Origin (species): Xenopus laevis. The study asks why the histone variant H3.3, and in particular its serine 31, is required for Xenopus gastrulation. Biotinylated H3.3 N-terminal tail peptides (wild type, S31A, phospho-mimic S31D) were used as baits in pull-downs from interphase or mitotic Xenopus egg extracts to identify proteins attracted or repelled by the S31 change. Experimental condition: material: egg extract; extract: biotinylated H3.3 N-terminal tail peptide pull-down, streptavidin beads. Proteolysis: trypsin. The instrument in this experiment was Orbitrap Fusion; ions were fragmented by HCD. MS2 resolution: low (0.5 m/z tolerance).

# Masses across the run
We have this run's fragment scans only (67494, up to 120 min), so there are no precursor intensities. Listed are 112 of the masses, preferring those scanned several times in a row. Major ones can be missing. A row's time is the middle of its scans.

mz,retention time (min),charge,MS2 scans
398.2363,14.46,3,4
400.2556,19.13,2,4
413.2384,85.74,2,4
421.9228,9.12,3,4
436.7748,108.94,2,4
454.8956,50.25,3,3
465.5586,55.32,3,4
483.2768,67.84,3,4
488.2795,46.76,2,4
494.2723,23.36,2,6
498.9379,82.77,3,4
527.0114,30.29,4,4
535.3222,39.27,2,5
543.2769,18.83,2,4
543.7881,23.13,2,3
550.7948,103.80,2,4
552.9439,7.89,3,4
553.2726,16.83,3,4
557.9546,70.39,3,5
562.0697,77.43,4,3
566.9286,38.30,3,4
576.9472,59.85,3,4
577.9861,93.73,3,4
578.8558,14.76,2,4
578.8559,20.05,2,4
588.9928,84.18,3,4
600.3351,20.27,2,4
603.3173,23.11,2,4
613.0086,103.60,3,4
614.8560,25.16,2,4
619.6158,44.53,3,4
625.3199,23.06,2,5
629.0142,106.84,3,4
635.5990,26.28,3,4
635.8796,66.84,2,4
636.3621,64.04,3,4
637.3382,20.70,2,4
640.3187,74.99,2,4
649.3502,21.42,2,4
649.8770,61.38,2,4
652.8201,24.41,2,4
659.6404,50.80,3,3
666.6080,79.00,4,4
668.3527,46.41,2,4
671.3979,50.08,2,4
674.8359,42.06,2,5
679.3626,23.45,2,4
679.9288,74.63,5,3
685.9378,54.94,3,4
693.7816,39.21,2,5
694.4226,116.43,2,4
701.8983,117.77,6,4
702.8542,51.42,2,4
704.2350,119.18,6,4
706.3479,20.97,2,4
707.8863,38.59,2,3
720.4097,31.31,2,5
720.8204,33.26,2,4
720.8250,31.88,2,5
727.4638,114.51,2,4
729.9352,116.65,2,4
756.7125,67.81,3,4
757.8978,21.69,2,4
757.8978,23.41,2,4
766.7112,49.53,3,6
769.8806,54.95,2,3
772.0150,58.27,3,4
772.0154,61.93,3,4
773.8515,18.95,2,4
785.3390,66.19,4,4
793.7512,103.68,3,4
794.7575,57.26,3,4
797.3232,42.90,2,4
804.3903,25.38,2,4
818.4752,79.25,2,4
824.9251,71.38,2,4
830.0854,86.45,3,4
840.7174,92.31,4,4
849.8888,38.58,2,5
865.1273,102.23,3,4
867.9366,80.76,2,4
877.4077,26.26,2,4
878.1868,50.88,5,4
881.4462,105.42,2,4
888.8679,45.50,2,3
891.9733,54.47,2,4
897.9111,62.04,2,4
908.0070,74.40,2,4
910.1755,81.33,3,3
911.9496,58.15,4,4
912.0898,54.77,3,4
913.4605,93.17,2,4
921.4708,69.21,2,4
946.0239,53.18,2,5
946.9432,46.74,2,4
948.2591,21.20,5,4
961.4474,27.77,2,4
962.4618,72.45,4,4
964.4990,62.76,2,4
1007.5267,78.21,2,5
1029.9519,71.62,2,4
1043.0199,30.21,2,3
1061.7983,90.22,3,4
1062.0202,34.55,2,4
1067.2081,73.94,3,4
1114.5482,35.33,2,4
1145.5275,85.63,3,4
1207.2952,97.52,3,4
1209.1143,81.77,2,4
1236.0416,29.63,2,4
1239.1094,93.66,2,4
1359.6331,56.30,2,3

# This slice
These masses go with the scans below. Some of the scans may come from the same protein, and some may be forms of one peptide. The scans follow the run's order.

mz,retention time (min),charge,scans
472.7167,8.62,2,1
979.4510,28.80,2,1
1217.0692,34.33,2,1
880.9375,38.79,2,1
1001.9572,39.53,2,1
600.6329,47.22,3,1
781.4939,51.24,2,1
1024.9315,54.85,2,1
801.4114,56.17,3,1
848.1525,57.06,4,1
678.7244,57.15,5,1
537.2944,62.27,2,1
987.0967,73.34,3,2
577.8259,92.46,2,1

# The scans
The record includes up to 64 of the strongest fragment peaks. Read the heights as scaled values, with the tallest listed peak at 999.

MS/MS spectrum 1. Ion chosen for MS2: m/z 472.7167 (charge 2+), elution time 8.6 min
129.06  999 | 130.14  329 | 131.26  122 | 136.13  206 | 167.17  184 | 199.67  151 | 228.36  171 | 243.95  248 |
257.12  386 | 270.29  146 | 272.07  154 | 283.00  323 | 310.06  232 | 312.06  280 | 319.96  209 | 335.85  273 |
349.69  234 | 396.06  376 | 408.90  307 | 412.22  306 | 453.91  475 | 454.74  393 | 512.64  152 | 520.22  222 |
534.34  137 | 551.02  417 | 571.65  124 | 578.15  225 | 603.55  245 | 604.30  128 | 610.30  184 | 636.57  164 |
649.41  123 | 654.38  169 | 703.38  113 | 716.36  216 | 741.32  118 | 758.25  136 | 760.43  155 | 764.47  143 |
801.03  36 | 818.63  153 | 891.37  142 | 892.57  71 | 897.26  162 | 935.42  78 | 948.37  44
Match: no peptide assigned

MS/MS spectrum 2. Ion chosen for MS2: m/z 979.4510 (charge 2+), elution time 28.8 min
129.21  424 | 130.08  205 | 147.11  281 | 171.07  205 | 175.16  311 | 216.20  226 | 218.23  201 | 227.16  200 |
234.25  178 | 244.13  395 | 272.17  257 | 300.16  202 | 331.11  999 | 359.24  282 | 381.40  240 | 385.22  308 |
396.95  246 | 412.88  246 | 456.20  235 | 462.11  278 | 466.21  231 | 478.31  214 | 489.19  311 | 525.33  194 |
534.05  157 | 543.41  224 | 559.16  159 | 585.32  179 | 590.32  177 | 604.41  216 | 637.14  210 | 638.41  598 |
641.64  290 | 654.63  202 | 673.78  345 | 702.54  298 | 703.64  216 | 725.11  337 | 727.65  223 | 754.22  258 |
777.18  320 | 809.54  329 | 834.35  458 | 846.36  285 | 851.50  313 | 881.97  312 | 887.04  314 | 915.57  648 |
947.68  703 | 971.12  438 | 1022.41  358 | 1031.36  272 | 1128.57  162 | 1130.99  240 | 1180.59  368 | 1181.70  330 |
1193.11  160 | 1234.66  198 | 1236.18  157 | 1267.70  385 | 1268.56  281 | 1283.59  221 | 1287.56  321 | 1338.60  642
Match: DQSTSTASGTTSGPTTFPSK
Estimated confidence: 99%
Source protein: MICOS complex subunit mic25-a (chchd6-a, Q6AX41)
Peak labels:
mz,ion
129.21,y1-H2O
147.11,y1
216.20,a2 or y2-H2O
227.16,b2-NH3
234.25,y2
244.13,b2
331.11,b3 or y3
478.31,y4
777.18,y7
834.35,y8
1022.41,y10
1180.59,y12
1181.70,y12 isotope
1267.70,y13
1268.56,y13 isotope
1338.60,y14

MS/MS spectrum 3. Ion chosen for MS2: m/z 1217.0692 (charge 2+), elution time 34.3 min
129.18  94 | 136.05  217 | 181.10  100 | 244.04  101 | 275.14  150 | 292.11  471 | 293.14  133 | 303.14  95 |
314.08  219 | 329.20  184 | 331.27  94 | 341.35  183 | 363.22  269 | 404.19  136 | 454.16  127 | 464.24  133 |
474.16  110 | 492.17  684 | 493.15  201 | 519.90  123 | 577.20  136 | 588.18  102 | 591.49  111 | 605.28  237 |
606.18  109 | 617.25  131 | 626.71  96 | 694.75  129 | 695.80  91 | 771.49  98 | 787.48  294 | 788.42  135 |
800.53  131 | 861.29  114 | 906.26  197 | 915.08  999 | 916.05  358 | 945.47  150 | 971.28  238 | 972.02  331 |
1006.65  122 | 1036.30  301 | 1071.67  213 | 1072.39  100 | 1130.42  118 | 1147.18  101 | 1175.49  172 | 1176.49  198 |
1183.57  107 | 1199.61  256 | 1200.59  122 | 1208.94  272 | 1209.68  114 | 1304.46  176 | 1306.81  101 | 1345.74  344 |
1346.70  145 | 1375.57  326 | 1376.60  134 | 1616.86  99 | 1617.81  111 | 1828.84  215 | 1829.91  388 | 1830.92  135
Match: YQAEIPDQLAEGESDNRNQQK
Estimated confidence: 99%
Source protein: Metastasis-associated protein MTA2 (XELAEV_18022251mg, A0A974D313)
Peak labels:
mz,ion
275.14,y2
292.11,b2
363.22,b3
464.24,a4
474.16,b4-H2O
492.17,b4
493.15,b4 isotope
577.20,a5
588.18,b5-NH3 or y10^2
605.28,b5
606.18,b5 isotope
787.48,y6
788.42,y6 isotope
915.08,y16^2
945.47,b8
1036.30,y18^2
1071.67,y19^2
1175.49,y10
1304.46,y11
1375.57,y12
1376.60,y12 isotope
1616.86,y14
1617.81,y14 isotope
1828.84,y16

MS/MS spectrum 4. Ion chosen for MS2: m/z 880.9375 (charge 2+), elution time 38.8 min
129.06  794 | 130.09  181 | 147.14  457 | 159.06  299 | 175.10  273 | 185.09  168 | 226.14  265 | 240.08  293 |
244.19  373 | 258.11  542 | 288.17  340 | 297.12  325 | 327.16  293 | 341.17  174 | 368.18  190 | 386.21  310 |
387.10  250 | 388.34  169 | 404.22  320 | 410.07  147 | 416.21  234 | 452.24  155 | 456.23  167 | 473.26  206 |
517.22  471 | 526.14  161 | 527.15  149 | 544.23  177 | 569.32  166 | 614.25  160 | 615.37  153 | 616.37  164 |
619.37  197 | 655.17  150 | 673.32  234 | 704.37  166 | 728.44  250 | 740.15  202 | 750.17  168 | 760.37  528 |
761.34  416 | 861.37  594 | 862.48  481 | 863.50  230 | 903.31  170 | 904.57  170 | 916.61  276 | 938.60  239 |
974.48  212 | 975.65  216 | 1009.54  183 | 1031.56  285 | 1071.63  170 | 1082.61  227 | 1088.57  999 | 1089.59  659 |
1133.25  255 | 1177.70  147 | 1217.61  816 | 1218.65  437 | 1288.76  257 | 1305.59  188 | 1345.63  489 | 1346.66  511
Match: SAEQGAEGGLTGSVLQEK
Estimated confidence: 99%
Source protein: Mitochondrial import inner membrane translocase subunit TIM50 (timm50.S, A0A1L8F409)
Peak labels:
mz,ion
129.06,y1-H2O
147.14,y1
159.06,b2
258.11,y2-H2O
288.17,b3
386.21,y3-H2O
404.22,y3
416.21,b4
456.23,b5-NH3
473.26,b5
517.22,y4
526.14,b6-H2O
544.23,b6
616.37,y5
655.17,b7-H2O
673.32,b7 or y14^2
760.37,y7
861.37,y8
974.48,y9
1031.56,y10
1088.57,y11
1089.59,y11 isotope
1217.61,y12
1218.65,y12 isotope
1288.76,y13
1345.63,y14
1346.66,y14 isotope

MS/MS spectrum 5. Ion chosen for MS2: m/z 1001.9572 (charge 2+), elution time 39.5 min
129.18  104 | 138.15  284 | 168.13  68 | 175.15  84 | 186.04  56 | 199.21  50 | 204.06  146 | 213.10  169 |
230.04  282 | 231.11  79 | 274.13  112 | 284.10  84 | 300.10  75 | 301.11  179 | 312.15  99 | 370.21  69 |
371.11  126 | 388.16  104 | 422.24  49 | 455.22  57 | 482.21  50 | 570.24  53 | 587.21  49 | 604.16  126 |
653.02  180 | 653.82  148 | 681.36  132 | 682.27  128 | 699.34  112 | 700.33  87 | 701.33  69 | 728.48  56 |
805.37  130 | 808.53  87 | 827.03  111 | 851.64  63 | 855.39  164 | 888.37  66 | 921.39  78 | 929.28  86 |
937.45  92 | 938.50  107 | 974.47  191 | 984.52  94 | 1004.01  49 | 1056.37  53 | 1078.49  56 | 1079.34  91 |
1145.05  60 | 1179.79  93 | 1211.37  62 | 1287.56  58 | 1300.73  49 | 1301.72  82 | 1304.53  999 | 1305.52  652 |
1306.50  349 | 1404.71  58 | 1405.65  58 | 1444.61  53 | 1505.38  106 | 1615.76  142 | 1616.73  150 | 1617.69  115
Match: TQASPDVPEASDSNPANFR
Estimated confidence: 90%
Source protein: Cat eye syndrome critical region protein 2 isoform X1 (LOC108704345, A0A8J1MK38)
Peak labels:
mz,ion
175.15,y1
213.10,b2-NH3
230.04,b2
284.10,b3-NH3
301.11,b3
370.21,b4-H2O
371.11,b4-NH3
388.16,b4
587.21,y5-NH3
604.16,y5 or y11^2
653.02,y12^2
681.36,b7-H2O
699.34,b7
805.37,y7
808.53,y15^2
1078.49,y10
1287.56,y12-NH3
1304.53,y12
1305.52,y12 isotope
1615.76,y15
1616.73,y15 isotope

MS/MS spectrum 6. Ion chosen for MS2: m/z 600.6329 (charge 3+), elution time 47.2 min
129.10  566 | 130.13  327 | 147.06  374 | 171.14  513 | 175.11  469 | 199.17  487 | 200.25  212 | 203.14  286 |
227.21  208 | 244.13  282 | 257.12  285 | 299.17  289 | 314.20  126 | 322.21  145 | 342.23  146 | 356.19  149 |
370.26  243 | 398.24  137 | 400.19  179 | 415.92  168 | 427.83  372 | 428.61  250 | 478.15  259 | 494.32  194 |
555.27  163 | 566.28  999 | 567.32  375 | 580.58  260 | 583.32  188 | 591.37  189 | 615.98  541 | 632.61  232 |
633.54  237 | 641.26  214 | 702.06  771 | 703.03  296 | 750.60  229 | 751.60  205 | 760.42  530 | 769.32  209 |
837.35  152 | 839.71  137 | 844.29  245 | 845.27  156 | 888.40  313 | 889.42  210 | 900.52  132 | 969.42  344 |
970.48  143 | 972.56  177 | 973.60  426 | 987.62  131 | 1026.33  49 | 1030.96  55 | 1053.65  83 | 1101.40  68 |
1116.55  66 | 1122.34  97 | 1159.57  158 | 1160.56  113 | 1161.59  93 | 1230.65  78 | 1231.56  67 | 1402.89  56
Match: LGAGVGDAGDVQGHPFFR
Estimated confidence: 99%
Source protein: Ribosomal protein S6 kinase (rps6kb1.L, A0A1L8HFU6)
Peak labels:
mz,ion
171.14,b2
175.11,y1
299.17,b4
322.21,y2
370.26,a5
398.24,b5
494.32,y8^2
566.28,y4
567.32,y4 isotope
580.58,y10^2
615.98,y11^2
641.26,b8
702.06,y13^2
760.42,y6
844.29,y17^2
888.40,y7
889.42,y7 isotope
969.42,y8-H2O
987.62,y8
1159.57,y10
1160.56,y10 isotope
1230.65,y11
1231.56,y11 isotope

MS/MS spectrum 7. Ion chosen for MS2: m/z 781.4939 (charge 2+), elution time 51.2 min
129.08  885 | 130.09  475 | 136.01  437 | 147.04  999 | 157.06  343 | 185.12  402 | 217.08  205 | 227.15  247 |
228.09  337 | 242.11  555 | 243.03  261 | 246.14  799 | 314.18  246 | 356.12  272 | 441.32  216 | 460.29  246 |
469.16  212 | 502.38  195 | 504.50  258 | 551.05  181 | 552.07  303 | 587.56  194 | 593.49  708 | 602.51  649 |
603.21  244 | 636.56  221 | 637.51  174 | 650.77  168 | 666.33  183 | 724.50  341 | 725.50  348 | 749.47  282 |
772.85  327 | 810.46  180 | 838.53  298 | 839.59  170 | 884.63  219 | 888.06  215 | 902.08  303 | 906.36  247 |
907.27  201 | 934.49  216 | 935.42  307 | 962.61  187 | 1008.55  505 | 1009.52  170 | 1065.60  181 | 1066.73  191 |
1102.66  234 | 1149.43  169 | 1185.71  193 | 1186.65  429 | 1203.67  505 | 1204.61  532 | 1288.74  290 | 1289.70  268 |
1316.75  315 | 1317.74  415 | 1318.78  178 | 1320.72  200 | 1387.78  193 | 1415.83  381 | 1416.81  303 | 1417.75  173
Match: IQNLVRPPLATIVK
Estimated confidence: 99%
Source protein: Metastasis-associated protein MTA2 (XELAEV_18022251mg, A0A974D313)
Peak labels:
mz,ion
129.08,y1-H2O
147.04,y1
228.09,y2-H2O
242.11,b2
246.14,y2
356.12,b3
441.32,a4
460.29,y4
469.16,b4
552.07,b10^2
602.51,b11^2
724.50,b6
772.85,prec-H2O^2
838.53,y8
839.59,y8 isotope
1102.66,b10
1185.71,b11-H2O
1186.65,b11-NH3
1203.67,b11
1288.74,a12
1316.75,b12
1320.72,y12
1415.83,b13
1416.81,b13 isotope

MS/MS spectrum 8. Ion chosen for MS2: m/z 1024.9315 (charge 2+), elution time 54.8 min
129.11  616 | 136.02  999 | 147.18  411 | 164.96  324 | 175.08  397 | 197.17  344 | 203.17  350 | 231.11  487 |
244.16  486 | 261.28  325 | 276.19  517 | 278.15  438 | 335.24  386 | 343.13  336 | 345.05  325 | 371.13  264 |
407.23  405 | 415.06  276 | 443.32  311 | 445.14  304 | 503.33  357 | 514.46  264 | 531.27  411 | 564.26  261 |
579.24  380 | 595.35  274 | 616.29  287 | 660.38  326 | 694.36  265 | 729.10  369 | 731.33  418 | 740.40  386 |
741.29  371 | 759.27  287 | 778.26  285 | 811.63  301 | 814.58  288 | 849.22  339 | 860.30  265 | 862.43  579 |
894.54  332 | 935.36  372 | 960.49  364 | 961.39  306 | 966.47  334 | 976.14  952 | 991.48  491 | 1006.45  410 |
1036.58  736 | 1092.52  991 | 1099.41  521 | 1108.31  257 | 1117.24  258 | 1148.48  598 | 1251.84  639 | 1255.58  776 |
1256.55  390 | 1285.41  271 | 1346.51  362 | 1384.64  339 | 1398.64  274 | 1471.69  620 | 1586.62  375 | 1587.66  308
Match: YNGQDSEYTEMAENLER
Estimated confidence: 99%
Source protein: Cat eye syndrome critical region protein 2 isoform X1 (LOC108704345, A0A8J1MK38)
Peak labels:
mz,ion
175.08,y1
278.15,b2
335.24,b3
445.14,b4-H2O
531.27,y4
660.38,y5
731.33,y6
862.43,y7
991.48,y8
1092.52,y9
1255.58,y10
1256.55,y10 isotope
1384.64,y11
1471.69,y12
1586.62,y13
1587.66,y13 isotope

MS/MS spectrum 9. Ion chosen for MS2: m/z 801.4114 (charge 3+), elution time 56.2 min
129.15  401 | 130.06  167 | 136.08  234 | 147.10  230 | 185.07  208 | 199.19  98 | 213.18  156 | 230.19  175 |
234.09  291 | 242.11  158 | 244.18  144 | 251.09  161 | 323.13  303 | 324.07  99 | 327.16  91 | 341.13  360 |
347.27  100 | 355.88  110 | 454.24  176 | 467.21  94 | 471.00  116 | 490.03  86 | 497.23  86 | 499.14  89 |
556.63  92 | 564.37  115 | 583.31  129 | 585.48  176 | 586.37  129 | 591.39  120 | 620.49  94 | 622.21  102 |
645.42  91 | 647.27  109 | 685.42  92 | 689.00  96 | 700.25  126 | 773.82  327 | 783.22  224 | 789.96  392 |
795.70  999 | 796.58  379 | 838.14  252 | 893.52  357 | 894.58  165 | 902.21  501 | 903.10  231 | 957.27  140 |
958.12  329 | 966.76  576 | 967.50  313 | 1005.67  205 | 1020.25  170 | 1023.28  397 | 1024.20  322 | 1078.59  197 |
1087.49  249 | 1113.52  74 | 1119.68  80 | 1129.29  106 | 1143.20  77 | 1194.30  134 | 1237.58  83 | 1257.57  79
Match: QTQLEQEEQQRLSELSQLSK
Estimated confidence: 99%
Source protein: Mitochondrial import inner membrane translocase subunit TIM50 (timm50.S, A0A1L8F409)
Peak labels:
mz,ion
129.15,y1-H2O
147.10,y1
213.18,b2-NH3
230.19,b2
234.09,y2
341.13,b3-NH3
347.27,y3
454.24,b4-NH3
583.31,b5-NH3
622.21,b10^2
773.82,y13^2
795.70,prec-H2O^3
838.14,y14^2
902.21,y15^2
966.76,y16^2
1023.28,y17^2
1087.49,y18^2
1119.68,b19-H2O^2

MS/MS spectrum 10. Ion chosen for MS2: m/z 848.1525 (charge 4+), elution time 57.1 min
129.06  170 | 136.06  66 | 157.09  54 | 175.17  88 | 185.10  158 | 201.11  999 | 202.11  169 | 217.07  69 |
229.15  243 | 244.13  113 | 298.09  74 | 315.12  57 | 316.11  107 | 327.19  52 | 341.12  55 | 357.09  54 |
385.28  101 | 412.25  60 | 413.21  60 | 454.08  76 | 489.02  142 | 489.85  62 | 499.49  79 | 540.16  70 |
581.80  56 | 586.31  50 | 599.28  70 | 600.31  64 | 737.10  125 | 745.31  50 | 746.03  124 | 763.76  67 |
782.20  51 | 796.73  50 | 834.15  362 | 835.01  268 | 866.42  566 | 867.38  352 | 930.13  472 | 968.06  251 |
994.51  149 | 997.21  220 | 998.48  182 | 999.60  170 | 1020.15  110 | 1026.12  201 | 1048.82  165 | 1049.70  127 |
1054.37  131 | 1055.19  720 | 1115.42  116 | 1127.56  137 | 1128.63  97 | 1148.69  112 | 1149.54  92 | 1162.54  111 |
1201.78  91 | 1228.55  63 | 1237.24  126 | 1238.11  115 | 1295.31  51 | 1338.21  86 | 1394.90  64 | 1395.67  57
Match: DISSSLNSLADSNAREFEDESKQPAVGETHR
Estimated confidence: 90%
Source protein: Metastasis-associated protein MTA2 (XELAEV_18022251mg, A0A974D313)
Peak labels:
mz,ion
175.17,y1
201.11,a2
229.15,b2
298.09,b3-H2O
316.11,b3
385.28,y7^2 or b4-H2O
599.28,y5
866.42,y8
867.38,y8 isotope
930.13,y16^2
994.51,y9
1162.54,a12
1201.78,y21^2
1237.24,y22^2

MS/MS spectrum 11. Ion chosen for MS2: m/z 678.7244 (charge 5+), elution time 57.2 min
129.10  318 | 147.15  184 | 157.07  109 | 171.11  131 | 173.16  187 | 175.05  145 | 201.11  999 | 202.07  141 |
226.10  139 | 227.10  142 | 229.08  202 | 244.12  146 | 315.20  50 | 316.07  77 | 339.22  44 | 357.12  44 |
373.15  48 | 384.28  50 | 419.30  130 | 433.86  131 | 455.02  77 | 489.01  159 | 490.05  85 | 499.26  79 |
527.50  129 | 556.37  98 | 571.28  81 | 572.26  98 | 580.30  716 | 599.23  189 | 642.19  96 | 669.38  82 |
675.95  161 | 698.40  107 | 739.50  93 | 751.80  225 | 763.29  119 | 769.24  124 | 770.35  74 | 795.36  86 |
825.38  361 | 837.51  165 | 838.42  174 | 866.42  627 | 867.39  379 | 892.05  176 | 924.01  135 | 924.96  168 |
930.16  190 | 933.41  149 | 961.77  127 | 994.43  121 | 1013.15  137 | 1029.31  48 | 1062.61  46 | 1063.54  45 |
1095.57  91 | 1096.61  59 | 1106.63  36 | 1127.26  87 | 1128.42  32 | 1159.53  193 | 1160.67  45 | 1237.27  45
The same neutral mass as scan 10, at another charge and at about the same time. The peaks in common include scan 10's b2, b3, y1, y5, y8, y9, y16^2 and y22^2.
Match: DISSSLNSLADSNAREFEDESKQPAVGETHR
Estimated confidence: 99%
Source protein: Metastasis-associated protein MTA2 (XELAEV_18022251mg, A0A974D313)
Peak labels:
mz,ion
157.07,y1-H2O or y2^2
175.05,y1
201.11,a2
229.08,b2
316.07,b3
433.86,y8^2
599.23,y5
698.40,y6
763.29,y20^3
769.24,y7
770.35,y7 isotope
825.38,y22^3
866.42,y8
867.39,y8 isotope
930.16,y16^2
994.43,y9
1237.27,y22^2

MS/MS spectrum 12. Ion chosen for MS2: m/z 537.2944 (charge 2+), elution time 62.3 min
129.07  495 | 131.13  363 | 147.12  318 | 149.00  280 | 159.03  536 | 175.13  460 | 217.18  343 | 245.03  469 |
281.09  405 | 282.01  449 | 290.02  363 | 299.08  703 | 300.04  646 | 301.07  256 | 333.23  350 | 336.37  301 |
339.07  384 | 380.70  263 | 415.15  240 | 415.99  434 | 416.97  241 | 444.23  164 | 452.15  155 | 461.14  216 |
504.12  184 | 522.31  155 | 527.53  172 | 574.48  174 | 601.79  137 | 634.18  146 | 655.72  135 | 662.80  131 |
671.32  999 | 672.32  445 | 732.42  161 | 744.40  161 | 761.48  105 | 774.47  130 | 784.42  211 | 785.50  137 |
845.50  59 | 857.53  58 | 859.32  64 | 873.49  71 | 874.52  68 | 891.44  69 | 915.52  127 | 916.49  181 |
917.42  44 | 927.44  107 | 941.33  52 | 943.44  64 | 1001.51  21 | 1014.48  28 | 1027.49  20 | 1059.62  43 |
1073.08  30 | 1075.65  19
Match: SAMLPLQWK
Estimated confidence: 99%
Source protein: LOC495227 protein (senp3.L, Q5XG28)
Peak labels:
mz,ion
129.07,y1-H2O
131.13,a2
147.12,y1
290.02,b3
333.23,y2
336.37,y5^2
444.23,y3-NH3
461.14,y3
574.48,y4
671.32,y5
672.32,y5 isotope
784.42,y6
785.50,y6 isotope
915.52,y7
927.44,b8

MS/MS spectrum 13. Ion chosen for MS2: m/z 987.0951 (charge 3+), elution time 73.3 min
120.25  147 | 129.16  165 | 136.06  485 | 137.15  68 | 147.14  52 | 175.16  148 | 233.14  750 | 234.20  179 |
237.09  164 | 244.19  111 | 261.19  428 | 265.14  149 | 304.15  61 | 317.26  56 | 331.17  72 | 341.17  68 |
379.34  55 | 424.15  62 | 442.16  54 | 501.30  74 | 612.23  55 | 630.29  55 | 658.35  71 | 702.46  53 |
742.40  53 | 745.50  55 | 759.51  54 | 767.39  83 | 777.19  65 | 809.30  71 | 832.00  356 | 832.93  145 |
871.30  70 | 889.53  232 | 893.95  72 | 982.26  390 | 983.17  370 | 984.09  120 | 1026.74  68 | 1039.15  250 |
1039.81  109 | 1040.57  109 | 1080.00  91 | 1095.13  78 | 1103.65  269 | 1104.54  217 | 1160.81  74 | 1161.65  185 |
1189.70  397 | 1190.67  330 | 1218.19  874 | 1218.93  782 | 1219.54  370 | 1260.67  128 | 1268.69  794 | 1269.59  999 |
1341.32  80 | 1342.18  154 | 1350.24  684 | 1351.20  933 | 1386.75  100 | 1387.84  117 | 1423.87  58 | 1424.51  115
Match: LFYTGGDEIWDEEEEEEEEEGLRR
Estimated confidence: 99%
Source protein: LOC495227 protein (senp3.L, Q5XG28)
Peak labels:
mz,ion
120.25,immonium F
136.06,immonium Y
175.16,y1
233.14,a2
261.19,b2
331.17,y2
424.15,b3
501.30,y4
612.23,y5-H2O
630.29,y5
742.40,y6-NH3
759.51,y6
767.39,y12^2
832.00,y13^2
889.53,y14^2
982.26,y15^2
1039.15,y16^2
1103.65,y17^2
1160.81,y18^2
1189.70,y19^2
1218.19,y20^2
1268.69,y21^2
1269.59,a11
1350.24,y22^2
1386.75,y11-H2O
1423.87,y23^2

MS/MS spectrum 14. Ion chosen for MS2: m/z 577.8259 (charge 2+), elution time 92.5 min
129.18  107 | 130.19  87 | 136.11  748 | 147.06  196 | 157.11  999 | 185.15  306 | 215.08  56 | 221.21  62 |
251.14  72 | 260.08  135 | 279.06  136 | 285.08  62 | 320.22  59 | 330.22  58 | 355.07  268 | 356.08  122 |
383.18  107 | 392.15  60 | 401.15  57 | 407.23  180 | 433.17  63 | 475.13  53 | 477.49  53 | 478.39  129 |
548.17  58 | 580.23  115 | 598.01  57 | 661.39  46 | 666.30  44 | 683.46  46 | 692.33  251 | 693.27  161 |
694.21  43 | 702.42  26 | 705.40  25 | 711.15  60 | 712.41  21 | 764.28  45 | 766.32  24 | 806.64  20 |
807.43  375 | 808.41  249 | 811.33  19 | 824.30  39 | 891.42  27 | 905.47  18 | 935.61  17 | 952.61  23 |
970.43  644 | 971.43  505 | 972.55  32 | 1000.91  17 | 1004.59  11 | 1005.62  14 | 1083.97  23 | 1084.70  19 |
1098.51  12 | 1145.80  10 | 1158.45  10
Match: ALYDLTAFLK
Estimated confidence: 99%
Source protein: Mitochondrial import inner membrane translocase subunit TIM50 (timm50.S, A0A1L8F409)
Peak labels:
mz,ion
129.18,y1-H2O
136.11,immonium Y
147.06,y1
157.11,a2
185.15,b2
260.08,y2
320.22,a3
330.22,b3-H2O
407.23,y3
478.39,y4
692.33,y6
807.43,y7
808.41,y7 isotope
952.61,y8-H2O
970.43,y8
971.43,y8 isotope

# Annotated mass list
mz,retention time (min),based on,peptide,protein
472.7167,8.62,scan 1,unlabelled,-
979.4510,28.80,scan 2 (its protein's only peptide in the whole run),DQSTSTASGTTSGPTTFPSK,chchd6-a (rests on one peptide)
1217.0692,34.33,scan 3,YQAEIPDQLAEGESDNRNQQK,Metastasis-associated protein MTA2 (A0A974D313)
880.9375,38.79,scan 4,SAEQGAEGGLTGSVLQEK,timm50.S
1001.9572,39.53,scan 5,TQASPDVPEASDSNPANFR,Cat eye syndrome critical region protein 2 isoform X1 (A0A8J1MK38)
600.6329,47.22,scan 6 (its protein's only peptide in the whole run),LGAGVGDAGDVQGHPFFR,rps6kb1.L (rests on one peptide)
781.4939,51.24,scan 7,IQNLVRPPLATIVK,Metastasis-associated protein MTA2 (A0A974D313)
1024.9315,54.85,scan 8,YNGQDSEYTEMAENLER,Cat eye syndrome critical region protein 2 isoform X1 (A0A8J1MK38)
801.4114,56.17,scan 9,QTQLEQEEQQRLSELSQLSK,timm50.S
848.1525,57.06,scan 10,DISSSLNSLADSNAREFEDESKQPAVGETHR,Metastasis-associated protein MTA2 (A0A974D313)
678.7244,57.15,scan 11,DISSSLNSLADSNAREFEDESKQPAVGETHR,Metastasis-associated protein MTA2 (A0A974D313)
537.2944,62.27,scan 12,SAMLPLQWK,senp3.L
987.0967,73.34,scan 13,LFYTGGDEIWDEEEEEEEEEGLRR,senp3.L
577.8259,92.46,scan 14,ALYDLTAFLK,timm50.S

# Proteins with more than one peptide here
- Scans 3, 7, 10 and 11: 3 peptides of Metastasis-associated protein MTA2 (XELAEV_18022251mg, A0A974D313). These scans cover residues 104-134, 207-227 and 561-574 of its 724 residues.
- Scans 4, 9 and 14: 3 peptides of Mitochondrial import inner membrane translocase subunit TIM50 (timm50.S, A0A1L8F409). These scans cover residues 31-48, 289-298 and 329-348 of its 368 residues.
- Scans 5 and 8: 2 peptides of Cat eye syndrome critical region protein 2 isoform X1 (LOC108704345, A0A8J1MK38). These scans cover residues 389-405 and 552-570 of its 1154 residues.
- Scans 12 and 13: 2 peptides of LOC495227 protein (senp3.L, Q5XG28). These scans cover residues 26-49 and 80-88 of its 459 residues.